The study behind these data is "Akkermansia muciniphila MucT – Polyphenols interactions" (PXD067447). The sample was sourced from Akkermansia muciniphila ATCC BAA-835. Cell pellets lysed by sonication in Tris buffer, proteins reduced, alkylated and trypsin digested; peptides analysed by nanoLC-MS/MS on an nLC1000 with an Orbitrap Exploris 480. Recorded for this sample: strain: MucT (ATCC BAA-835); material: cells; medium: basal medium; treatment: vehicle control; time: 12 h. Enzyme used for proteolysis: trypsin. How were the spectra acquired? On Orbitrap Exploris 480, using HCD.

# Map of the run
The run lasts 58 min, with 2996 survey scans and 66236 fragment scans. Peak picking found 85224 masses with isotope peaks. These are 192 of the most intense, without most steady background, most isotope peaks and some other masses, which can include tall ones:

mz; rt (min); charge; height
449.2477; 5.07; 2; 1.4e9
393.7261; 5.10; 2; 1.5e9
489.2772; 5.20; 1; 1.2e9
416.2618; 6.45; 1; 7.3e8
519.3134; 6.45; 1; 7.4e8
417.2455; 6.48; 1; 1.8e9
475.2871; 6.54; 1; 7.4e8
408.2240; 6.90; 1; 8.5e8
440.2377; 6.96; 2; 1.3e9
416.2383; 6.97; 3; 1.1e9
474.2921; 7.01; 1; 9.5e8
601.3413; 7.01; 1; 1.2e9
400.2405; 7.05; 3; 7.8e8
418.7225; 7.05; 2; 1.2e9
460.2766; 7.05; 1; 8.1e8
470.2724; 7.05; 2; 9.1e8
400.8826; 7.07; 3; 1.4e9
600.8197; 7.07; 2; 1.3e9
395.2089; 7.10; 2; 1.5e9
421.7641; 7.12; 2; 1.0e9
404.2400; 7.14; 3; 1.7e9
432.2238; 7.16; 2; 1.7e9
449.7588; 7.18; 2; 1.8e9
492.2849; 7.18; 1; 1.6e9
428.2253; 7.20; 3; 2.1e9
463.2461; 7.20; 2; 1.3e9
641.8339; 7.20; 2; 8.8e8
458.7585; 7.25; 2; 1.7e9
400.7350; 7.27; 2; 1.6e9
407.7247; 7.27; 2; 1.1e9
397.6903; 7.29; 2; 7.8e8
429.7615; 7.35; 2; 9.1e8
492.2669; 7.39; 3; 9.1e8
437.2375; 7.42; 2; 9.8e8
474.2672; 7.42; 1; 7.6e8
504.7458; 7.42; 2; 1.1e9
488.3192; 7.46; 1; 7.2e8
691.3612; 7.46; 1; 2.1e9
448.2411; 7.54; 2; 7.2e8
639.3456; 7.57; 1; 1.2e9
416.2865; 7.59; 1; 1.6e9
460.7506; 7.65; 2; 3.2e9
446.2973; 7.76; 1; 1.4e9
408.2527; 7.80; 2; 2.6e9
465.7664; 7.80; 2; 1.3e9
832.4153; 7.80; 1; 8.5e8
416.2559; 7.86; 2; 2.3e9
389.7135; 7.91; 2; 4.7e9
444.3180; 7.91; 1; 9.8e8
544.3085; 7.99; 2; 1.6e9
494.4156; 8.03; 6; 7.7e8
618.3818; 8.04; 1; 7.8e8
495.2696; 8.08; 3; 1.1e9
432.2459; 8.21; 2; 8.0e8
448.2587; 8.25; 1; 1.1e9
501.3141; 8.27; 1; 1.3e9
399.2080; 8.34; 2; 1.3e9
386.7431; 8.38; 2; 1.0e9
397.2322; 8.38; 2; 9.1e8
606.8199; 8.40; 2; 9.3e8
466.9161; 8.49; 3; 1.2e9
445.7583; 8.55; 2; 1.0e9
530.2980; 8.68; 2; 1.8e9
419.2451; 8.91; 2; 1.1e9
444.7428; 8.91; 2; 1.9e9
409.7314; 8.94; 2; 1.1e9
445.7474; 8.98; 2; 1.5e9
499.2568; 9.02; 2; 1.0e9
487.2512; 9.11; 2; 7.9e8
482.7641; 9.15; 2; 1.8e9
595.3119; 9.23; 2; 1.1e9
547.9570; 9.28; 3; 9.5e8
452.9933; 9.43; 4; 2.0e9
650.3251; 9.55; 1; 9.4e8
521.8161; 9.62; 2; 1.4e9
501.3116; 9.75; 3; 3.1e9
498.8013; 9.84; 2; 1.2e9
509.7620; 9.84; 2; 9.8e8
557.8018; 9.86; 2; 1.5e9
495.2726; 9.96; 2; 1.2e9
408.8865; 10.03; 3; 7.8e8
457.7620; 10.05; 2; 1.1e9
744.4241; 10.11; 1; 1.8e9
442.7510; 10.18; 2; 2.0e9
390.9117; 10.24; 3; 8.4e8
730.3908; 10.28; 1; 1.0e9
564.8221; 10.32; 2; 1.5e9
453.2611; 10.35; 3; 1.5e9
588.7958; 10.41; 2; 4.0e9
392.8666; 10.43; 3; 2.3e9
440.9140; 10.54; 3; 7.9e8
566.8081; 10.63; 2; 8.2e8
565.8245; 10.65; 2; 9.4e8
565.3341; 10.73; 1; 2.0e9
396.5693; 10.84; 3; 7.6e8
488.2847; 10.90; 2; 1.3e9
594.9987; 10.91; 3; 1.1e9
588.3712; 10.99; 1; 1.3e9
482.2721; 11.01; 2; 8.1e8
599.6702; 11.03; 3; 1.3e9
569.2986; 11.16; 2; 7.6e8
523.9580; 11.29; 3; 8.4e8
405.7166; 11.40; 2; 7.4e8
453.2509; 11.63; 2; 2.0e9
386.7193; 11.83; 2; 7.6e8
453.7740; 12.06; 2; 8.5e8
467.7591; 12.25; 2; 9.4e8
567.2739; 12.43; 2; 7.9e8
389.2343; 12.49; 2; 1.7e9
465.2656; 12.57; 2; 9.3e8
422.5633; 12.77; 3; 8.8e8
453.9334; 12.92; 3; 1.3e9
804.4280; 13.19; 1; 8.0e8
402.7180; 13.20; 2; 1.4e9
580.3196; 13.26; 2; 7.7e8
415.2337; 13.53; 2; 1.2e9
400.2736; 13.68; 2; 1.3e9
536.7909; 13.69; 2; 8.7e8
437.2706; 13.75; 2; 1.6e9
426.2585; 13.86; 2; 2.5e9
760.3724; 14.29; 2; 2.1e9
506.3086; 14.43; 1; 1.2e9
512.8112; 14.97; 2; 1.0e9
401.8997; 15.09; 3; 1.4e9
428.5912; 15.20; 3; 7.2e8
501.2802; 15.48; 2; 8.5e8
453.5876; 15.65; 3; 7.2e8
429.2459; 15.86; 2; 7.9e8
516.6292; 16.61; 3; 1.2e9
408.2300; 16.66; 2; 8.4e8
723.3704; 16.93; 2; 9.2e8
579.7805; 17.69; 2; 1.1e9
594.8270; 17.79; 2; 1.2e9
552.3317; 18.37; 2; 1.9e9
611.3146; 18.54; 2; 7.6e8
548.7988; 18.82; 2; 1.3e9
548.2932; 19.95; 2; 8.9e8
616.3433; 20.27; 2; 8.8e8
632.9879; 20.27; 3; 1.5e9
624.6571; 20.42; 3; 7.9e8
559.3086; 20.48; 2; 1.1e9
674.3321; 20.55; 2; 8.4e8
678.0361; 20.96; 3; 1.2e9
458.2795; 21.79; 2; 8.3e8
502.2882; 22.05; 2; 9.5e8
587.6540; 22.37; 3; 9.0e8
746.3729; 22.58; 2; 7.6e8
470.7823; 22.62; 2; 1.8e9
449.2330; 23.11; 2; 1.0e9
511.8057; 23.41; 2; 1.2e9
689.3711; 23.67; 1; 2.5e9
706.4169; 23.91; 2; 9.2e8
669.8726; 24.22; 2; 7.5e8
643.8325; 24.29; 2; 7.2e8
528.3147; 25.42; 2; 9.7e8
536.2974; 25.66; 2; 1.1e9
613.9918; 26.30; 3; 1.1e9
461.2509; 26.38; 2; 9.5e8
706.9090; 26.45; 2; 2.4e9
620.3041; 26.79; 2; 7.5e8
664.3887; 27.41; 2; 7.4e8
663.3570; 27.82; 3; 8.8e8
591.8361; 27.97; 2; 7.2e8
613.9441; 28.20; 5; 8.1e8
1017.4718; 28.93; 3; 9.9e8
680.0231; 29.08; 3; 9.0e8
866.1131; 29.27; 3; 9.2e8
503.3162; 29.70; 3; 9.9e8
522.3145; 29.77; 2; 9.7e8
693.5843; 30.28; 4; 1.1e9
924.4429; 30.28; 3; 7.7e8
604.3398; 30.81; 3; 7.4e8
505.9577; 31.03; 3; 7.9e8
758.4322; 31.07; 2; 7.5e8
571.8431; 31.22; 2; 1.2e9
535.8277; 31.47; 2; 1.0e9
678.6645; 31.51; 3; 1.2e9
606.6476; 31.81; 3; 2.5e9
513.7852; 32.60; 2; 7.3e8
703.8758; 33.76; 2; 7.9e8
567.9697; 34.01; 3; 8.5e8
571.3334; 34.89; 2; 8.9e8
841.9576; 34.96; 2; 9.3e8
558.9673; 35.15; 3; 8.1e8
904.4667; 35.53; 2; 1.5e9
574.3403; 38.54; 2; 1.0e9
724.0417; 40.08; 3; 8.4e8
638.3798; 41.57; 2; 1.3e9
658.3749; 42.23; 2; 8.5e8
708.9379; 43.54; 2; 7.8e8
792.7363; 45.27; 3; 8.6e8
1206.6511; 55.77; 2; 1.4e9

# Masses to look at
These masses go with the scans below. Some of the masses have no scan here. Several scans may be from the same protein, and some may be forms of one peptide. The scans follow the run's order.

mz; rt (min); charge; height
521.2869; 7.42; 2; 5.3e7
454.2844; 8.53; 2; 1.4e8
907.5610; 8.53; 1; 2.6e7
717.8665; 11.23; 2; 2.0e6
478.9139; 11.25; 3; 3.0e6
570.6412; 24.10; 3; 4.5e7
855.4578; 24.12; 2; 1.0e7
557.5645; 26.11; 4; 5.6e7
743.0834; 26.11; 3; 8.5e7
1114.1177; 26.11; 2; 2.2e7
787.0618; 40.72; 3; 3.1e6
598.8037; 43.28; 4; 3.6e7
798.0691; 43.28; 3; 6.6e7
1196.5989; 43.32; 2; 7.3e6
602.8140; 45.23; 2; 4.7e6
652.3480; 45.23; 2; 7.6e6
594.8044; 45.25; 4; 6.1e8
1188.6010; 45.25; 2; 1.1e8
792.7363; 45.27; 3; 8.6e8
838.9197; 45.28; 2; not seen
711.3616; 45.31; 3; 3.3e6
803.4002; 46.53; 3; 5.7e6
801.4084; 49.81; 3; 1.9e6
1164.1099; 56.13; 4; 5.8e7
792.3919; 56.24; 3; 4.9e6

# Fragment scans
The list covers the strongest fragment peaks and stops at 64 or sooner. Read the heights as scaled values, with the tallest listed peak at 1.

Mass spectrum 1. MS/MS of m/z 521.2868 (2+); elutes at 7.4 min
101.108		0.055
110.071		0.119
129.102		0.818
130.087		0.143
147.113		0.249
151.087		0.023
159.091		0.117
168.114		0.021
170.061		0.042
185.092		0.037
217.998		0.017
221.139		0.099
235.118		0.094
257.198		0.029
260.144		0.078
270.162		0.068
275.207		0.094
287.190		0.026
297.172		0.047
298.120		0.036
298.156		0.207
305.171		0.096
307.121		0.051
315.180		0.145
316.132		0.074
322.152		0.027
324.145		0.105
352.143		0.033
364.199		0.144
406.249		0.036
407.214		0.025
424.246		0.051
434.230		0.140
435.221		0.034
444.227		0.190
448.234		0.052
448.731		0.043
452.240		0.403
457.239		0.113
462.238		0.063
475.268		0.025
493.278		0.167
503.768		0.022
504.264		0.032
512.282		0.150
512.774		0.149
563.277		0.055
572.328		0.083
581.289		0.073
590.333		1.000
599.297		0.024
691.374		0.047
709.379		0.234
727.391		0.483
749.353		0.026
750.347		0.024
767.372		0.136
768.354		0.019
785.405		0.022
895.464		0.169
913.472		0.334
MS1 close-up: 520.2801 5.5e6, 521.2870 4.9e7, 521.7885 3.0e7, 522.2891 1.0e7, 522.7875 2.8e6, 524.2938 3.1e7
Proposed peptide: KWHPSMKK (confidence 0.99)
Protein: Small ribosomal subunit protein uS2 (rpsB, B2UPX6)
Peak annotations:
147.113	y1
275.207	y2
406.249	y3
493.278	y4
590.333	y5
727.391	y6
364.199	y6^2
913.472	y7
457.239	y7^2
315.180	b2
452.240	b3
767.372	b6
895.464	b7
448.234	b7^2
129.102	y1-H2O
130.087	y1-NH3
257.198	y2-H2O
475.268	y4-H2O
572.328	y5-H2O
709.379	y6-H2O
448.731	y7-NH3^2
297.172	b2-H2O
298.156	b2-NH3
434.230	b3-H2O
749.353	b6-H2O
101.108	a1
287.190	a2
424.246	a3
512.282	p-H2O^2
512.774	p-NH3^2
185.092	internal PS
235.118	internal HP
260.144	internal MK
298.120	internal PSM-H2O
316.132	internal PSM
322.152	internal HPS
324.145	internal WH
444.227	internal PSMK
110.071	Imm-H
159.091	Imm-W

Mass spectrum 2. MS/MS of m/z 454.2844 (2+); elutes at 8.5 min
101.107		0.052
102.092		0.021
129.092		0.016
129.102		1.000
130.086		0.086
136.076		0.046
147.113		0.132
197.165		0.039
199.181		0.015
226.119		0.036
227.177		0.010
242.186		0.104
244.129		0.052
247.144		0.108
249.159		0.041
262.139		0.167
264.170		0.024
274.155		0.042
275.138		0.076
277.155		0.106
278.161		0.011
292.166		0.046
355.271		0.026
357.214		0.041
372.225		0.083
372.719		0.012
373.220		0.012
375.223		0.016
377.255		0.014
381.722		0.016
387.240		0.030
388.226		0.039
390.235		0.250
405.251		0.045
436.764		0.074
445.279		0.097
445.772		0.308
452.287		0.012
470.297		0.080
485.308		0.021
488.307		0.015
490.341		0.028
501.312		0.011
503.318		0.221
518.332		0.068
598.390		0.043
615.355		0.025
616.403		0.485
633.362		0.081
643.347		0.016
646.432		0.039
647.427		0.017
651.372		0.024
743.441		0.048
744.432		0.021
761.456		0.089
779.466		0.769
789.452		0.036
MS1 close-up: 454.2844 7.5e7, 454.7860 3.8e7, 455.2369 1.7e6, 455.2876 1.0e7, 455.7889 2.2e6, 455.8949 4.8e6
Proposed peptide: KYLLKDK (confidence 0.99)
Protein: Small ribosomal subunit protein uS2 (rpsB, B2UPX6)
Peak annotations:
147.113	y1
262.139	y2
390.235	y3
503.318	y4
616.403	y5
779.466	y6
292.166	b2
405.251	b3
518.332	b4
646.432	b5
761.456	b6
129.102	y1-H2O
130.086	y1-NH3
244.129	y2-H2O
372.225	y3-H2O
485.308	y4-H2O
598.390	y5-H2O
381.722	y6-NH3^2
274.155	b2-H2O
275.138	b2-NH3
387.240	b3-H2O
388.226	b3-NH3
501.312	b4-NH3
743.441	b6-H2O
744.432	b6-NH3
372.719	b6-NH3^2
101.107	a1
264.170	a2
377.255	a3
490.341	a4
445.279	p-H2O^2
445.772	p-NH3^2
199.181	internal LL-CO
227.177	internal LL
242.186	internal LK
249.159	internal YL-CO
277.155	internal YL
355.271	internal LLK
357.214	internal LKD
470.297	internal LLKD
136.076	Imm-Y

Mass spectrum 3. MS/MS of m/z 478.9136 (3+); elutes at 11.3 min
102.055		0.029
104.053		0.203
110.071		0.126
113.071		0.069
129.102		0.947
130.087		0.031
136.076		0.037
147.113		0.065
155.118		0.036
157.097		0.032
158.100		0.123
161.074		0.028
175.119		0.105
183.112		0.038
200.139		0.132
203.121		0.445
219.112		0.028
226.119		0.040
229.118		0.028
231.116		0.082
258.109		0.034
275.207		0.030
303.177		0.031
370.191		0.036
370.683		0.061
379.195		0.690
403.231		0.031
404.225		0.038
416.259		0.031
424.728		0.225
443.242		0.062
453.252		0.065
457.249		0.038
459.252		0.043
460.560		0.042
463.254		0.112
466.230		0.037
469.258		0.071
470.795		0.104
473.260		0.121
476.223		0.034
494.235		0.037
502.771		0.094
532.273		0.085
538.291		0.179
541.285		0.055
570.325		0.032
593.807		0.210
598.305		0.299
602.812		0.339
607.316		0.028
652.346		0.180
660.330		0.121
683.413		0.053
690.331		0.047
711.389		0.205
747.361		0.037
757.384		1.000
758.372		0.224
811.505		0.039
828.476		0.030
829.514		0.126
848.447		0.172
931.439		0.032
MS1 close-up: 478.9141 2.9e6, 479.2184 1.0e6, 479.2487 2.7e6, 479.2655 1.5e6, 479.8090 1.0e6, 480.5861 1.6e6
Proposed peptide: MVEAGVHLGHQTR (confidence 0.99)
Protein: Small ribosomal subunit protein uS2 (rpsB, B2UPX6)
Peak annotations:
175.119	y1
404.225	y3
541.285	y4
598.305	y5
711.389	y6
848.447	y7
424.728	y7^2
502.771	y9^2
538.291	y10^2
602.812	y11^2
652.346	y12^2
231.116	b2
593.807	y11-H2O^2
203.121	a2
258.109	internal EAG
102.055	Imm-E
104.053	Imm-M
110.071	Imm-H

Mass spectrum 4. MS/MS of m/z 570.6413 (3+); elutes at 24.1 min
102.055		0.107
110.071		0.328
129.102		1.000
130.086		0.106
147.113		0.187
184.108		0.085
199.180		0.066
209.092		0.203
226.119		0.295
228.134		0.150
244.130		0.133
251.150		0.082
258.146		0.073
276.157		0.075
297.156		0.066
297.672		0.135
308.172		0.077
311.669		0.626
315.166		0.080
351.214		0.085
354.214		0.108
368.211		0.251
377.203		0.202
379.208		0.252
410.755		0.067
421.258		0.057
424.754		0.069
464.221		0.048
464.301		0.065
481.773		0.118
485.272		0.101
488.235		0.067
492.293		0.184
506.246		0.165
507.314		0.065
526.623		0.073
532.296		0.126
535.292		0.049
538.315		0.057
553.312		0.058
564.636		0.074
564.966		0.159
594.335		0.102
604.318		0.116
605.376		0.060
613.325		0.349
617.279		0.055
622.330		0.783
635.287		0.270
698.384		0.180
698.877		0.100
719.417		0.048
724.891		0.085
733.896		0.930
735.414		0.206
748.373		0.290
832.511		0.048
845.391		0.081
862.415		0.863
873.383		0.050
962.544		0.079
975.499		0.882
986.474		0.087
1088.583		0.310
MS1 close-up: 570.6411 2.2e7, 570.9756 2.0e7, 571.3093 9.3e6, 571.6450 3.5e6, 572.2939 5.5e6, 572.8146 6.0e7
Proposed peptide: DKAGIHIINLEETEK (confidence 0.99)
Protein: Small ribosomal subunit protein uS2 (rpsB, B2UPX6)
Peak annotations:
147.113	y1
276.157	y2
377.203	y3
506.246	y4
635.287	y5
748.373	y6
862.415	y7
975.499	y8
1088.583	y9
613.325	y10^2
698.384	y12^2
733.896	y13^2
532.296	y14^3
244.130	b2
315.166	b3
485.272	b5
622.330	b6
311.669	b6^2
735.414	b7
368.211	b7^2
424.754	b8^2
962.544	b9
481.773	b9^2
538.315	b10^2
129.102	y1-H2O
130.086	y1-NH3
258.146	y2-H2O
488.235	y4-H2O
617.279	y5-H2O
845.391	y7-NH3
724.891	y13-H2O^2
226.119	b2-H2O
297.156	b3-H2O
604.318	b6-H2O
594.335	a6
564.636	p-H2O^3
564.966	p-NH3^3
228.134	internal IN
251.150	internal IH
308.172	internal GIH
379.208	internal AGIH
421.258	internal GIHI
102.055	Imm-E
110.071	Imm-H

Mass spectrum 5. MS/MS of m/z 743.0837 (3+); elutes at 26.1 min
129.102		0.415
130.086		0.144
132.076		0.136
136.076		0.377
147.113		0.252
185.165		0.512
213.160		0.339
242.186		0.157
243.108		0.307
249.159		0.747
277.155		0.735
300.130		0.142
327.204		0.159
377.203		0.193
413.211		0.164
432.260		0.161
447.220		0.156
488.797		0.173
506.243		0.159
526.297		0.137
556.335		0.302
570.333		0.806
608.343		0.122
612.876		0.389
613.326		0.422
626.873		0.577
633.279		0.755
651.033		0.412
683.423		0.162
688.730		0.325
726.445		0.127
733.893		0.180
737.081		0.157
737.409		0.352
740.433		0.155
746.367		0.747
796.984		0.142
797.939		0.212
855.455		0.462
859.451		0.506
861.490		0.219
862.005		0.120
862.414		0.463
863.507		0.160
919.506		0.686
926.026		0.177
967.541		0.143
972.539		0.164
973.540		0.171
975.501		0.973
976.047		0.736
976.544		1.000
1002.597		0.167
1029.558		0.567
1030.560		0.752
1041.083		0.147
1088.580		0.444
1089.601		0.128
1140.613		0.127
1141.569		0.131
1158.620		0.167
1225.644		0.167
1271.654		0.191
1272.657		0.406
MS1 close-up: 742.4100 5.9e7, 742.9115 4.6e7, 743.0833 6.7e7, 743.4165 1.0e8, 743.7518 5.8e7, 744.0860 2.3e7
Against scan 4, this peptide measures about 517.33 Da heavier. Recurring here: scan 4's y1, y3, y4, y7, y8, y9, y10^2 and y13^2. Shifted by that mass, divided by the ion's charge: scan 4's b5 to 1002.597 (b9 here), b6^2 to 570.333 (b10^2 here), b7^2 to 626.873 (b11^2 here), b8^2 to 683.423 (b12^2 here), b9^2 to 740.433 (b13^2 here).
Proposed peptide: YLLKDKAGIHIINLEETEK (confidence 0.99)
Protein: Small ribosomal subunit protein uS2 (rpsB, B2UPX6)
Peak annotations:
147.113	y1
377.203	y3
506.243	y4
862.414	y7
975.501	y8
1088.580	y9
1225.644	y10
613.326	y10^2
733.893	y13^2
797.939	y14^2
855.455	y15^2
919.506	y16^2
976.047	y17^2
651.033	y17^3
688.730	y18^3
277.155	b2
1002.597	b9
570.333	b10^2
626.873	b11^2
683.423	b12^2
740.433	b13^2
796.984	b14^2
861.490	b15^2
926.026	b16^2
976.544	b17^2
129.102	y1-H2O
130.086	y1-NH3
967.541	b17-H2O^2
249.159	a2
737.081	p-H2O^3
737.409	p-NH3^3
242.186	internal LK
136.076	Imm-Y
Further peaks fit a co-eluting peptide: LVNQGLILGEDGQK (2+, m/z 742.41): b2 213.160, b3 327.204, y4 447.220, y7 746.367, y8 859.451, y9 972.539, y10 1029.558, y12 1271.654

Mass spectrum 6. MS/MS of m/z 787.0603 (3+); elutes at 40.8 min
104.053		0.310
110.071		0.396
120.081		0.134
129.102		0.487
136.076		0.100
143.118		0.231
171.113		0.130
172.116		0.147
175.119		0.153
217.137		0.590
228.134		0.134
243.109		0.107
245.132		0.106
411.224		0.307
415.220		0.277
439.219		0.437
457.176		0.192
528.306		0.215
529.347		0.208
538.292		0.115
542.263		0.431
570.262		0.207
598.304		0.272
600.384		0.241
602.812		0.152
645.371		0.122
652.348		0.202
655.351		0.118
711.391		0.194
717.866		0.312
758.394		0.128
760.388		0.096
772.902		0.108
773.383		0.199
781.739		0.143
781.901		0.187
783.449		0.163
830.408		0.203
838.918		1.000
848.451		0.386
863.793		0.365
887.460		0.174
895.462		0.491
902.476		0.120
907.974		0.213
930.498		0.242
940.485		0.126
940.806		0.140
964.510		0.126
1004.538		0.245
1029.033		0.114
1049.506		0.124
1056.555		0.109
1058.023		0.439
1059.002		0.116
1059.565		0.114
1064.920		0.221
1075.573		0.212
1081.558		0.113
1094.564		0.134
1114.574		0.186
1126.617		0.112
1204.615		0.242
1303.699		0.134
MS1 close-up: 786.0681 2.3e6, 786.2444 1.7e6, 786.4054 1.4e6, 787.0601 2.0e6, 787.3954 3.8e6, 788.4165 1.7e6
Compared with scan 3, the neutral mass is about 924.44 Da heavier. Shared peaks include scan 3's y1, y5, y6, y7, y10^2, y11^2 and y12^2.
Proposed peptide: MIN(-nh3)DLINQMVEAGVHLGHQTR (confidence 0.75) or anything else (confidence 0.25)
Protein: Small ribosomal subunit protein uS2 (rpsB, B2UPX6), if the peptide is right
Peak annotations:
175.119	y1
598.304	y5
711.391	y6
848.451	y7
1004.538	y9
1075.573	y10
538.292	y10^2
1204.615	y11
602.812	y11^2
1303.699	y12
652.348	y12^2
717.866	y13^2
781.901	y14^2
838.918	y15^2
895.462	y16^2
1058.023	y19^2
1114.574	y20^2
245.132	b2
457.176	b4
570.262	b5
930.498	y8-NH3
772.902	y14-H2O^2
773.383	y14-NH3^2
830.408	y15-NH3^2
1049.506	y19-NH3^2
217.137	a2
542.263	a5
143.118	internal LG-CO
171.113	internal LG
228.134	internal IN
243.109	internal NQ
439.219	internal IN(-nh3)DL
104.053	Imm-M
110.071	Imm-H

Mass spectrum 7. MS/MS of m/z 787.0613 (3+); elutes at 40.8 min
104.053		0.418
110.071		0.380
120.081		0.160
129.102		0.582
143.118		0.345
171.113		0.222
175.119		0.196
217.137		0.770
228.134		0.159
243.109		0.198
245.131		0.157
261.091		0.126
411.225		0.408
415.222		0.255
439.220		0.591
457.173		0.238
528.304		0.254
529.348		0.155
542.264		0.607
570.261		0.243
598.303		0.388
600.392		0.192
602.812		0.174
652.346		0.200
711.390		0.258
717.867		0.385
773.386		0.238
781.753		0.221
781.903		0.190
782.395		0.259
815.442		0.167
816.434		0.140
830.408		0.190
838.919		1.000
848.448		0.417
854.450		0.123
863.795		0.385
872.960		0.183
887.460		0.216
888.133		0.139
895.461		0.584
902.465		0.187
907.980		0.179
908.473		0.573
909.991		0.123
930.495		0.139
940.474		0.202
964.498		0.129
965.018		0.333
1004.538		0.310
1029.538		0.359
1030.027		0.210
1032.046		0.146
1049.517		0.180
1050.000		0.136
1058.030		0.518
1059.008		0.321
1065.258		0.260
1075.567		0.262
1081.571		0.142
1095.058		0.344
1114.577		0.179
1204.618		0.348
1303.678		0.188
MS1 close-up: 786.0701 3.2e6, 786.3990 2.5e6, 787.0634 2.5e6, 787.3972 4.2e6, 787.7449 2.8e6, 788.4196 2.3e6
Relative to scan 3, the neutral mass is about 924.44 Da heavier. The peaks in common include scan 3's y1, y5, y6, y7, y11^2 and y12^2.
Proposed peptide: MIN(-nh3)DLINQMVEAGVHLGHQTR (confidence 0.75) or anything else (confidence 0.25)
Protein: Small ribosomal subunit protein uS2 (rpsB, B2UPX6), if the peptide is right
Peak annotations:
175.119	y1
598.303	y5
711.390	y6
848.448	y7
1004.538	y9
1075.567	y10
1204.618	y11
602.812	y11^2
1303.678	y12
652.346	y12^2
717.867	y13^2
781.903	y14^2
838.919	y15^2
895.461	y16^2
1058.030	y19^2
1114.577	y20^2
245.131	b2
457.173	b4
570.261	b5
930.495	y8-NH3
773.386	y14-NH3^2
830.408	y15-NH3^2
1049.517	y19-NH3^2
217.137	a2
542.264	a5
143.118	internal LG-CO
171.113	internal LG
228.134	internal IN
243.109	internal NQ
439.220	internal IN(-nh3)DL
104.053	Imm-M
110.071	Imm-H

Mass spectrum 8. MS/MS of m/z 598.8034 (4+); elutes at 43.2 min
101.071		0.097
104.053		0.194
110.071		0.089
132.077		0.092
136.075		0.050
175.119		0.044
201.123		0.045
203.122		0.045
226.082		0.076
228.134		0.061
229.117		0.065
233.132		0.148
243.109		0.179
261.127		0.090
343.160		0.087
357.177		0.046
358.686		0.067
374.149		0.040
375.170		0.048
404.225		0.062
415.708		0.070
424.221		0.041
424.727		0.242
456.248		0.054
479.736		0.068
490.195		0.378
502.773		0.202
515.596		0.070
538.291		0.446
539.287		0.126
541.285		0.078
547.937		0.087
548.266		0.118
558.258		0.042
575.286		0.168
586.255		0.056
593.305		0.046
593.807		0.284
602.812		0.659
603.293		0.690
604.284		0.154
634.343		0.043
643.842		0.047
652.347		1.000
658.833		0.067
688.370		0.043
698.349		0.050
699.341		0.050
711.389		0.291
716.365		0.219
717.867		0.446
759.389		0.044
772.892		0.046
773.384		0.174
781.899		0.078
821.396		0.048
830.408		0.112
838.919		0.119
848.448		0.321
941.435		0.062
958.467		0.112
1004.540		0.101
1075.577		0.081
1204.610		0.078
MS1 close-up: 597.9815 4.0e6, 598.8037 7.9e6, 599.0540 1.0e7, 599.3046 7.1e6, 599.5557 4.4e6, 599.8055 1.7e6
Against scan 3, the neutral mass is about 957.47 Da heavier. Shared peaks include scan 3's y4, y6, y7, y7^2, y9^2, y10^2, y11^2 and y12^2.
Proposed peptide: M(ox)INDLINQMVEAGVHLGHQTR (confidence 0.99)
Protein: Small ribosomal subunit protein uS2 (rpsB, B2UPX6)
Peak annotations:
175.119	y1
404.225	y3
541.285	y4
711.389	y6
848.448	y7
424.727	y7^2
1004.540	y9
502.773	y9^2
1075.577	y10
538.291	y10^2
1204.610	y11
602.812	y11^2
652.347	y12^2
717.867	y13^2
781.899	y14^2
838.919	y15^2
261.127	b2
375.170	b3
490.195	b4
716.365	b6
830.408	b7
958.467	b8
593.807	y11-H2O^2
772.892	y14-H2O^2
773.384	y14-NH3^2
586.255	b5-NH3
698.349	b6-H2O
699.341	b6-NH3
941.435	b8-NH3
233.132	a2
688.370	a6
201.123	internal DL-CO
228.134	internal IN
229.117	internal DL
243.109	internal NQ
343.160	internal IND
357.177	internal VEAG
374.149	internal NQM
456.248	internal INDL
101.071	Imm-Q
104.053	Imm-M
110.071	Imm-H

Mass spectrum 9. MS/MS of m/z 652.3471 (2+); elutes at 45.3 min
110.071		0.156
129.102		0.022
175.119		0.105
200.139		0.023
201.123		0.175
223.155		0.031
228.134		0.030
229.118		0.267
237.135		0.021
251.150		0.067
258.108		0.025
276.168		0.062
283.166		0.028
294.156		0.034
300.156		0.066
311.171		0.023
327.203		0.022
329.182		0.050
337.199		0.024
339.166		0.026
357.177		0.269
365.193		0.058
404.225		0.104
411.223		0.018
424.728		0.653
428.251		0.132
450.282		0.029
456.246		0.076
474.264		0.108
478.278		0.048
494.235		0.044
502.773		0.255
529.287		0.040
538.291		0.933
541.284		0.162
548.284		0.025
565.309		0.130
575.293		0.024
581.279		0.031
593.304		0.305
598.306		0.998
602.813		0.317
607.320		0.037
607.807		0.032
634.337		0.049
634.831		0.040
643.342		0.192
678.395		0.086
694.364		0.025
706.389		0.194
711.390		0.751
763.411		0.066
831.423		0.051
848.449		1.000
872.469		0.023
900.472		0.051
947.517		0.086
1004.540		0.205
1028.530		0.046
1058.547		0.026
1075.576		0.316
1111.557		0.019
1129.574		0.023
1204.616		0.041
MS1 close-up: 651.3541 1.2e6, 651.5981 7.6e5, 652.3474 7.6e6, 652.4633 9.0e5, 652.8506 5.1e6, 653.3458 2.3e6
Relative to scan 3, this peptide measures about 131.04 Da lighter. Recurring here: scan 3's y4, y5, y6, y7, y7^2, y9^2, y10^2 and y11^2.
Proposed peptide: VEAGVHLGHQTR (confidence 0.99)
Protein: Small ribosomal subunit protein uS2 (rpsB, B2UPX6)
Peak annotations:
175.119	y1
276.168	y2
404.225	y3
541.284	y4
598.306	y5
711.390	y6
848.449	y7
424.728	y7^2
947.517	y8
474.264	y8^2
1004.540	y9
502.773	y9^2
1075.576	y10
538.291	y10^2
1204.616	y11
602.813	y11^2
229.118	b2
300.156	b3
357.177	b4
456.246	b5
593.304	b6
706.389	b7
763.411	b8
900.472	b9
1028.530	b10
1129.574	b11
581.279	y5-NH3
694.364	y6-NH3
831.423	y7-NH3
1058.547	y10-NH3
529.287	y10-H2O^2
339.166	b4-H2O
575.293	b6-H2O
1111.557	b11-H2O
201.123	a2
329.182	a4
428.251	a5
565.309	a6
678.395	a7
872.469	a9
643.342	p-H2O^2
223.155	internal HL-CO
228.134	internal AGV
237.135	internal VH
251.150	internal HL
258.108	internal EAG
294.156	internal GVH
365.193	internal AGVH
110.071	Imm-H

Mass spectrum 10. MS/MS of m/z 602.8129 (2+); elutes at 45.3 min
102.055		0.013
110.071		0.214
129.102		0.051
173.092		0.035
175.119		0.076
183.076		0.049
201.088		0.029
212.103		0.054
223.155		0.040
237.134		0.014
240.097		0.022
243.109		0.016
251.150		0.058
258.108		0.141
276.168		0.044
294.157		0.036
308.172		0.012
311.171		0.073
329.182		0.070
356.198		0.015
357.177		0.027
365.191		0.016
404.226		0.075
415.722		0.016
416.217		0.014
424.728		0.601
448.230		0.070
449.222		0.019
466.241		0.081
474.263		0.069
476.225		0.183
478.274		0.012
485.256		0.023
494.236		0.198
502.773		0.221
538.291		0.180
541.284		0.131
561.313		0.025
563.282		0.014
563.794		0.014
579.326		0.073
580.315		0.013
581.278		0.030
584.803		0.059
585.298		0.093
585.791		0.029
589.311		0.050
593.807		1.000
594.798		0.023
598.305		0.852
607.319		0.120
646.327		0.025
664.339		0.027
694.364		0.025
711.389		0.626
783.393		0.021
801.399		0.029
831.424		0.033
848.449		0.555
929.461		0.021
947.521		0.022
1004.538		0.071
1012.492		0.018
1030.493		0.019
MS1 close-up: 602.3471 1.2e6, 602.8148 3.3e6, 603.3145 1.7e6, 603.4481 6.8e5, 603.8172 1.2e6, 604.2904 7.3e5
Compared with scan 9, this peptide measures about 99.07 Da lighter. The two peak together, so the shorter may have broken off the longer in the ion source. Shared peaks include scan 9's y6, y7, y7^2, y8, y8^2, y9, y9^2 and y10^2. Moved by the same mass: scan 9's b3 to 201.088 (b2 here), b4 to 258.108 (b3 here), b5 to 357.177 (b4 here), b6 to 494.236 (b5 here), b7 to 607.319 (b6 here).
Proposed peptide: EAGVHLGHQTR (confidence 0.99)
Protein: Small ribosomal subunit protein uS2 (rpsB, B2UPX6)
Peak annotations:
175.119	y1
276.168	y2
404.226	y3
541.284	y4
598.305	y5
711.389	y6
356.198	y6^2
848.449	y7
424.728	y7^2
947.521	y8
474.263	y8^2
1004.538	y9
502.773	y9^2
538.291	y10^2
201.088	b2
258.108	b3
357.177	b4
494.236	b5
607.319	b6
664.339	b7
801.399	b8
929.461	b9
581.278	y5-NH3
694.364	y6-NH3
831.424	y7-NH3
415.722	y7-H2O^2
416.217	y7-NH3^2
183.076	b2-H2O
240.097	b3-H2O
476.225	b5-H2O
589.311	b6-H2O
646.327	b7-H2O
783.393	b8-H2O
1012.492	b10-H2O
102.055	a1
173.092	a2
329.182	a4
466.241	a5
579.326	a6
593.807	p-H2O^2
223.155	internal HL-CO
237.134	internal VH
251.150	internal HL
294.157	internal GVH
308.172	internal HLG
365.191	internal AGVH
110.071	Imm-H

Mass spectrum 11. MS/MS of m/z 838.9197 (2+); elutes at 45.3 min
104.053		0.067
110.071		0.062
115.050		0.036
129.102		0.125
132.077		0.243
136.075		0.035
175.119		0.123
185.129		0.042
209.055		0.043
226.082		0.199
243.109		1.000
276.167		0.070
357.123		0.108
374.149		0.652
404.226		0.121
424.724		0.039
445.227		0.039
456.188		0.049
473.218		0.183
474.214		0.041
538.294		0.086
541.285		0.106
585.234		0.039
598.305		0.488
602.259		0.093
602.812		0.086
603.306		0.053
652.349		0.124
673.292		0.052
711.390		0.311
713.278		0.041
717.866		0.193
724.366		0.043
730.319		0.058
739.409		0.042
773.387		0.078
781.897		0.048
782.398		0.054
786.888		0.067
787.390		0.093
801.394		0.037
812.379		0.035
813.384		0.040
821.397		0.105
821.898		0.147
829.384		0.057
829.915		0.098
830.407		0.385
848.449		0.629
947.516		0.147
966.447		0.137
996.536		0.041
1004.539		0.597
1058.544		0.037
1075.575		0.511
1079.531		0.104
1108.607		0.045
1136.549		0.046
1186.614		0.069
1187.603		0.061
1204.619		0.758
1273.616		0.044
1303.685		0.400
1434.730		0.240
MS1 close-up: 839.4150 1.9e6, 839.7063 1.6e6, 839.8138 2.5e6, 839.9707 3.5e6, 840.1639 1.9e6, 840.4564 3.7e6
Compared with scan 3, the neutral mass is about 242.11 Da heavier. The peaks in common include scan 3's y4, y5, y6, y7, y7^2, y10^2, y11^2 and y12^2. Shifted by that mass: that scan's b2 to 473.218 (b4 here).
Proposed peptide: NQMVEAGVHLGHQTR (confidence 0.99)
Protein: Small ribosomal subunit protein uS2 (rpsB, B2UPX6)
Peak annotations:
175.119	y1
276.167	y2
404.226	y3
541.285	y4
598.305	y5
711.390	y6
848.449	y7
424.724	y7^2
947.516	y8
1004.539	y9
1075.575	y10
538.294	y10^2
1204.619	y11
602.812	y11^2
1303.685	y12
652.349	y12^2
1434.730	y13
717.866	y13^2
781.897	y14^2
243.109	b2
374.149	b3
473.218	b4
602.259	b5
673.292	b6
730.319	b7
829.384	b8
966.447	b9
1079.531	b10
1136.549	b11
1273.616	b12
1058.544	y10-NH3
1186.614	y11-H2O
1187.603	y11-NH3
773.387	y14-NH3^2
226.082	b2-NH3
357.123	b3-NH3
456.188	b4-NH3
585.234	b5-NH3
801.394	a8
829.915	p-H2O^2
830.407	p-NH3^2
445.227	internal HLGH
104.053	Imm-M
110.071	Imm-H
782.398	y14^2 iso1

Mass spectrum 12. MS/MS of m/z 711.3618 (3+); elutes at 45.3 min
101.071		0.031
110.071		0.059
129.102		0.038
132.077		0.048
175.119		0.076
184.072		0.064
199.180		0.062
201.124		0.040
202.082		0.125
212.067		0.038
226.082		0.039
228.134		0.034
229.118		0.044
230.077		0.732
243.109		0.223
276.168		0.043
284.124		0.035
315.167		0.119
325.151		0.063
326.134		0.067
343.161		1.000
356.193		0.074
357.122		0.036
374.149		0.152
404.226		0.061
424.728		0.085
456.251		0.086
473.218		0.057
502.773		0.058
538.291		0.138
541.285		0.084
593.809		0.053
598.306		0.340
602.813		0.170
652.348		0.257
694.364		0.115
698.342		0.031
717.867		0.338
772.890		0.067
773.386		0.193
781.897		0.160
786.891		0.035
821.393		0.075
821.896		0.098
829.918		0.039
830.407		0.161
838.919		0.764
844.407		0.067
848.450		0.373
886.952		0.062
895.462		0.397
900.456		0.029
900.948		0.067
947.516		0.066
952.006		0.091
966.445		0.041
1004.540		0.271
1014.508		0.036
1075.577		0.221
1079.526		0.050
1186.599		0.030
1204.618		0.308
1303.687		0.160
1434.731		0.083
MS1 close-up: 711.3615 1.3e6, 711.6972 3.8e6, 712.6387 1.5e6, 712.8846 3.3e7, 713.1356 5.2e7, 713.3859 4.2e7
Against scan 11, the neutral mass is about 455.24 Da heavier. The peaks in common include that scan's y10^2, y11, y11^2, y12, y12^2, y13, y13^2 and y14^2. Shifted by that mass: scan 11's b2 to 698.342 (b6 here).
Proposed peptide: NDLINQMVEAGVHLGHQTR (confidence 0.99)
Protein: Small ribosomal subunit protein uS2 (rpsB, B2UPX6)
Peak annotations:
175.119	y1
276.168	y2
404.226	y3
541.285	y4
598.306	y5
848.450	y7
424.728	y7^2
947.516	y8
1004.540	y9
502.773	y9^2
1075.577	y10
538.291	y10^2
1204.618	y11
602.813	y11^2
1303.687	y12
652.348	y12^2
1434.731	y13
717.867	y13^2
781.897	y14^2
838.919	y15^2
895.462	y16^2
952.006	y17^2
230.077	b2
343.161	b3
456.251	b4
698.342	b6
694.364	y6-NH3
1186.599	y11-H2O
593.809	y11-H2O^2
772.890	y14-H2O^2
773.386	y14-NH3^2
829.918	y15-H2O^2
830.407	y15-NH3^2
886.952	y16-NH3^2
212.067	b2-H2O
325.151	b3-H2O
326.134	b3-NH3
202.082	a2
315.167	a3
201.124	internal DL-CO
228.134	internal IN
229.118	internal DL
243.109	internal NQ
356.193	internal INQ
374.149	internal NQM
473.218	internal NQMV
101.071	Imm-Q
110.071	Imm-H

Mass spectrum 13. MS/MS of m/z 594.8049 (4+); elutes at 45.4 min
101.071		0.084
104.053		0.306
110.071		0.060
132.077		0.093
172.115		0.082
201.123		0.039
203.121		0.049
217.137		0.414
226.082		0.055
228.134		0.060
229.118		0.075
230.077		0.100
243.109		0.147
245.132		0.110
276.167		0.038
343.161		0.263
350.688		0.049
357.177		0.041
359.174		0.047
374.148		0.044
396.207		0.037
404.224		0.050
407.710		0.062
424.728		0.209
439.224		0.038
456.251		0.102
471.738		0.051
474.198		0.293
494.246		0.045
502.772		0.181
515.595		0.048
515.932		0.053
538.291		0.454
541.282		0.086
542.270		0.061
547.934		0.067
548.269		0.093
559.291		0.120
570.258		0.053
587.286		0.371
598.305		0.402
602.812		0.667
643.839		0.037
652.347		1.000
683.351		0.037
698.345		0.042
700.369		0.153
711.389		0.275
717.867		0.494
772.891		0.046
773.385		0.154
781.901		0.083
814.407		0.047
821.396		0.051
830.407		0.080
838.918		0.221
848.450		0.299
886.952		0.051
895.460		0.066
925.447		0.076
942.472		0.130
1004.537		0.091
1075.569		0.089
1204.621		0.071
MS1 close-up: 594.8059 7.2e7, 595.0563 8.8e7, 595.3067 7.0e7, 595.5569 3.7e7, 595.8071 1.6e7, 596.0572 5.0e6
Compared with scan 8, the neutral mass is about 15.99 Da lighter. The peaks in common include that scan's y10, y10^2, y11, y11^2, y12^2, y13^2, y14^2 and y15^2. Moved by the same mass: scan 8's b2 to 245.132, b3 to 359.174, b4 to 474.198, b6 to 700.369, b7 to 814.407.
Proposed peptide: MINDLINQMVEAGVHLGHQTR (confidence 0.99)
Protein: Small ribosomal subunit protein uS2 (rpsB, B2UPX6)
Peak annotations:
276.167	y2
404.224	y3
541.282	y4
598.305	y5
711.389	y6
848.450	y7
424.728	y7^2
1004.537	y9
502.772	y9^2
1075.569	y10
538.291	y10^2
1204.621	y11
602.812	y11^2
652.347	y12^2
717.867	y13^2
781.901	y14^2
838.918	y15^2
895.460	y16^2
245.132	b2
359.174	b3
474.198	b4
587.286	b5
700.369	b6
814.407	b7
942.472	b8
643.839	y12-NH3^2
772.891	y14-H2O^2
773.385	y14-NH3^2
830.407	y15-NH3^2
886.952	y16-NH3^2
570.258	b5-NH3
925.447	b8-NH3
217.137	a2
559.291	a5
201.123	internal DL-CO
228.134	internal IN
229.118	internal DL
230.077	internal ND
243.109	internal NQ
343.161	internal IND
357.177	internal VEAG
374.148	internal NQM
101.071	Imm-Q
104.053	Imm-M
110.071	Imm-H

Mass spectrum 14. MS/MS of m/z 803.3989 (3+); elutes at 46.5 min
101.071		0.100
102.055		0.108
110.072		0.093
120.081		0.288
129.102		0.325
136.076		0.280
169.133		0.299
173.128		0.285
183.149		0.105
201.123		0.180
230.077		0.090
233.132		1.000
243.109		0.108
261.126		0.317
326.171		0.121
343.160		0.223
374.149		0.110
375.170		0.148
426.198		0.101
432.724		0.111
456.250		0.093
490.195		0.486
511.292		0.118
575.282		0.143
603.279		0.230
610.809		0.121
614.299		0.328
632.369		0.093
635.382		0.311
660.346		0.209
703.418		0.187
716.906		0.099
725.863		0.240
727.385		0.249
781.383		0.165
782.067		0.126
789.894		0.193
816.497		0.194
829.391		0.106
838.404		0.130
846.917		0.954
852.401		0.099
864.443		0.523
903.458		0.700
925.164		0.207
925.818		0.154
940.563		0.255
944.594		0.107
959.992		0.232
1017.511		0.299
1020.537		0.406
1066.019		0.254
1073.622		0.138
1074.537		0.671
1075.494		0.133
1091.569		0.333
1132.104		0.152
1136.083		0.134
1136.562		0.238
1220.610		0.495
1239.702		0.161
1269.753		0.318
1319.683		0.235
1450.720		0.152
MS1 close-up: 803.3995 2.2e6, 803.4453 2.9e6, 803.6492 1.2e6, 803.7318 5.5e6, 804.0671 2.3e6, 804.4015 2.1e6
Against scan 8, the neutral mass is about 15.99 Da heavier. Shared peaks include that scan's b2, b3 and b4. Moved by the same mass, divided by the ion's charge: scan 8's y6 to 727.385, y7 to 864.443, y7^2 to 432.724, y9 to 1020.537, y10 to 1091.569.
Proposed peptide: M(ox)INDLINQMVEAGVHLGH(ox)QTR (confidence 0.99)
Protein: Small ribosomal subunit protein uS2 (rpsB, B2UPX6)
Peak annotations:
614.299	y5
727.385	y6
864.443	y7
432.724	y7^2
1020.537	y9
1091.569	y10
1220.610	y11
610.809	y11^2
1319.683	y12
660.346	y12^2
1450.720	y13
725.863	y13^2
789.894	y14^2
846.917	y15^2
903.458	y16^2
959.992	y17^2
1017.511	y18^2
1074.537	y19^2
261.126	b2
375.170	b3
490.195	b4
603.279	b5
781.383	y14-NH3^2
838.404	y15-NH3^2
1066.019	y19-NH3^2
426.198	b4-CH4SO
233.132	a2
575.282	a5
782.067	p-CH4SO^3
230.077	internal ND
243.109	internal NQ
343.160	internal IND
374.149	internal NQM
101.071	Imm-Q
102.055	Imm-E
110.072	Imm-H
Further peaks fit a co-eluting peptide: SLLGRVVNTLGEPIDGKGPIEAEAYYPVEKIASGIISR (5+, m/z 803.24): b2 201.123, y6 632.369, y8 816.497, b9 940.563, y9 944.594, y10 1073.622, b12 1239.702, y12 1269.753

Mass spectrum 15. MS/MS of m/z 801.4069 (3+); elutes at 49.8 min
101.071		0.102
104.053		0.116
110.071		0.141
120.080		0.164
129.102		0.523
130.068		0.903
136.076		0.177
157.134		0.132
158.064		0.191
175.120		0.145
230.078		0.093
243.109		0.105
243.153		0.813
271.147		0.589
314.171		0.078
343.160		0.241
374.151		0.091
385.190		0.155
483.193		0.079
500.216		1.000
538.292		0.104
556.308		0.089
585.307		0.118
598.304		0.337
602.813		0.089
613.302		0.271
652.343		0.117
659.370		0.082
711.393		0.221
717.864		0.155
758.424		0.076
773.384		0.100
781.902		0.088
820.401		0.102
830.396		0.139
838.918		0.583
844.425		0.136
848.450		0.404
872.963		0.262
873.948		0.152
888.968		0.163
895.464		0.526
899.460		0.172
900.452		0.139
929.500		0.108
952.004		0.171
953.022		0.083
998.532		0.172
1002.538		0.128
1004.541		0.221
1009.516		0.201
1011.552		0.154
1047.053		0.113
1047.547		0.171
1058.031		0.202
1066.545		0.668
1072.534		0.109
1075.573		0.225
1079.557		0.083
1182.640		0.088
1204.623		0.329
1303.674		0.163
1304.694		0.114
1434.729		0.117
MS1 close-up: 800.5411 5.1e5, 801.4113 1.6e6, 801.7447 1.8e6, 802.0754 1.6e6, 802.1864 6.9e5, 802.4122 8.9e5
Against scan 13, this peptide measures about 26.01 Da heavier. Recurring here: that scan's y10^2, y11, y11^2, y12^2, y13^2, y14^2, y15^2 and y16^2. Shifted by that mass: scan 13's b2 to 271.147, b3 to 385.190, b4 to 500.216, b5 to 613.302.
Proposed peptide: (+26)-MINDLINQMVEAGVHLGHQTR (confidence 0.85) or anything else (confidence 0.15)
Protein: Small ribosomal subunit protein uS2 (rpsB, B2UPX6)
Peak annotations:
175.120	y1
598.304	y5
711.393	y6
848.450	y7
1004.541	y9
1075.573	y10
538.292	y10^2
1204.623	y11
602.813	y11^2
1303.674	y12
652.343	y12^2
1434.729	y13
717.864	y13^2
781.902	y14^2
838.918	y15^2
895.464	y16^2
952.004	y17^2
1009.516	y18^2
1066.545	y19^2
158.064	b1
271.147	b2
385.190	b3
500.216	b4
613.302	b5
929.500	y8-H2O
773.384	y14-NH3^2
830.396	y15-NH3^2
1058.031	y19-NH3^2
483.193	b4-NH3
130.068	a1
243.153	a2
585.307	a5
230.078	internal ND
243.109	internal NQ
343.160	internal IND
374.151	internal NQM
101.071	Imm-Q
104.053	Imm-M
110.071	Imm-H

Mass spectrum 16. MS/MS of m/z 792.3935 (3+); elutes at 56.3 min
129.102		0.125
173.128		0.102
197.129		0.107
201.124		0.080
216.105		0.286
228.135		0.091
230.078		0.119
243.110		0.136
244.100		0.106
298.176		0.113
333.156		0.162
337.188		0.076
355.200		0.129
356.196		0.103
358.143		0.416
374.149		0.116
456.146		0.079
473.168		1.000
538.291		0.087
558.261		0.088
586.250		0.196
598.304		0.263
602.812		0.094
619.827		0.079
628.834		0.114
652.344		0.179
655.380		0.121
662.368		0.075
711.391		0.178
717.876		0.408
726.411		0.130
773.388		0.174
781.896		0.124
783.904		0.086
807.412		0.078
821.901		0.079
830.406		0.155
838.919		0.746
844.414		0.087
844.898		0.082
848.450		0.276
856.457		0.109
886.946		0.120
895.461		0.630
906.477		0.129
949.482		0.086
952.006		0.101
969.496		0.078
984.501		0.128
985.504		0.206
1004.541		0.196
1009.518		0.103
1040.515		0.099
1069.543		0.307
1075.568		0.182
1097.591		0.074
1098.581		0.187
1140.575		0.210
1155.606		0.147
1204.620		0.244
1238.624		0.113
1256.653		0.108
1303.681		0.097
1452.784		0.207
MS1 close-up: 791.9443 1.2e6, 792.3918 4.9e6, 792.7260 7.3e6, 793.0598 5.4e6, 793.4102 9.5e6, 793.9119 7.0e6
Relative to scan 8, this peptide measures about 17.03 Da lighter. Recurring here: that scan's y10, y10^2, y11, y11^2, y12^2, y13^2, y14^2 and y15^2. Moved by the same mass: scan 8's b3 to 358.143, b4 to 473.168.
Proposed peptide: M(ox)IN(-nh3)DLINQMVEAGVHLGHQTR (confidence 0.60) or anything else (confidence 0.40)
Protein: Small ribosomal subunit protein uS2 (rpsB, B2UPX6), if the peptide is right
Peak annotations:
598.304	y5
711.391	y6
356.196	y6^2
848.450	y7
1004.541	y9
1075.568	y10
538.291	y10^2
1204.620	y11
602.812	y11^2
1303.681	y12
652.344	y12^2
717.876	y13^2
781.896	y14^2
838.919	y15^2
895.461	y16^2
952.006	y17^2
1009.518	y18^2
358.143	b3
473.168	b4
586.250	b5
773.388	y14-NH3^2
830.406	y15-NH3^2
886.946	y16-NH3^2
197.129	b2-CH4SO
456.146	b4-NH3
558.261	a5
228.135	internal IN
243.110	internal NQ
374.149	internal NQM

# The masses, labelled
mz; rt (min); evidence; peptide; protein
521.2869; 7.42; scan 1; KWHPSMKK; rpsB
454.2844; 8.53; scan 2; KYLLKDK; rpsB
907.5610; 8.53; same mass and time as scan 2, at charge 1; KYLLKDK; rpsB
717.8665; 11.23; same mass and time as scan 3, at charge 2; MVEAGVHLGHQTR; rpsB
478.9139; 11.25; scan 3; MVEAGVHLGHQTR; rpsB
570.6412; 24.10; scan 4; DKAGIHIINLEETEK; rpsB
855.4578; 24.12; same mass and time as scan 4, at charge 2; DKAGIHIINLEETEK; rpsB
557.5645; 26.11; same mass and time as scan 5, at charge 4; YLLKDKAGIHIINLEETEK; rpsB
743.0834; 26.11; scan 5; YLLKDKAGIHIINLEETEK; rpsB
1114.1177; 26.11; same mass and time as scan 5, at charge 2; YLLKDKAGIHIINLEETEK; rpsB
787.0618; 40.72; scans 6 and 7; MIN(-nh3)DLINQMVEAGVHLGHQTR (uncertain); rpsB, if the peptide is right
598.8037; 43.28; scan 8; M(ox)INDLINQMVEAGVHLGHQTR; rpsB
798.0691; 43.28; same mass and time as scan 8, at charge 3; M(ox)INDLINQMVEAGVHLGHQTR; rpsB
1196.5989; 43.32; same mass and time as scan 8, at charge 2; M(ox)INDLINQMVEAGVHLGHQTR; rpsB
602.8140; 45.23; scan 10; EAGVHLGHQTR; rpsB
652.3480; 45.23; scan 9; VEAGVHLGHQTR; rpsB
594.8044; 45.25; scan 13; MINDLINQMVEAGVHLGHQTR; rpsB
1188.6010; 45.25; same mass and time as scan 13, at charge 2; MINDLINQMVEAGVHLGHQTR; rpsB
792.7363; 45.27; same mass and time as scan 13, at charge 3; MINDLINQMVEAGVHLGHQTR; rpsB
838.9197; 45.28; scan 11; NQMVEAGVHLGHQTR; rpsB
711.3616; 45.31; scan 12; NDLINQMVEAGVHLGHQTR; rpsB
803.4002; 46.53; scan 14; M(ox)INDLINQMVEAGVHLGH(ox)QTR; rpsB
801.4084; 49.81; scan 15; (+26)-MINDLINQMVEAGVHLGHQTR; rpsB
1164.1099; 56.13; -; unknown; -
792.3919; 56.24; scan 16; M(ox)IN(-nh3)DLINQMVEAGVHLGHQTR (uncertain); rpsB, if the peptide is right

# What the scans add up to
- Scans 1, 2, 3, 4, 5, 8, 9, 10, 11, 12, 13, 14 and 15: 10 peptides of Small ribosomal subunit protein uS2 (rpsB, B2UPX6). These scans cover residues 1-48 of its 231 residues. Scans 6, 7 and 16 may belong here too.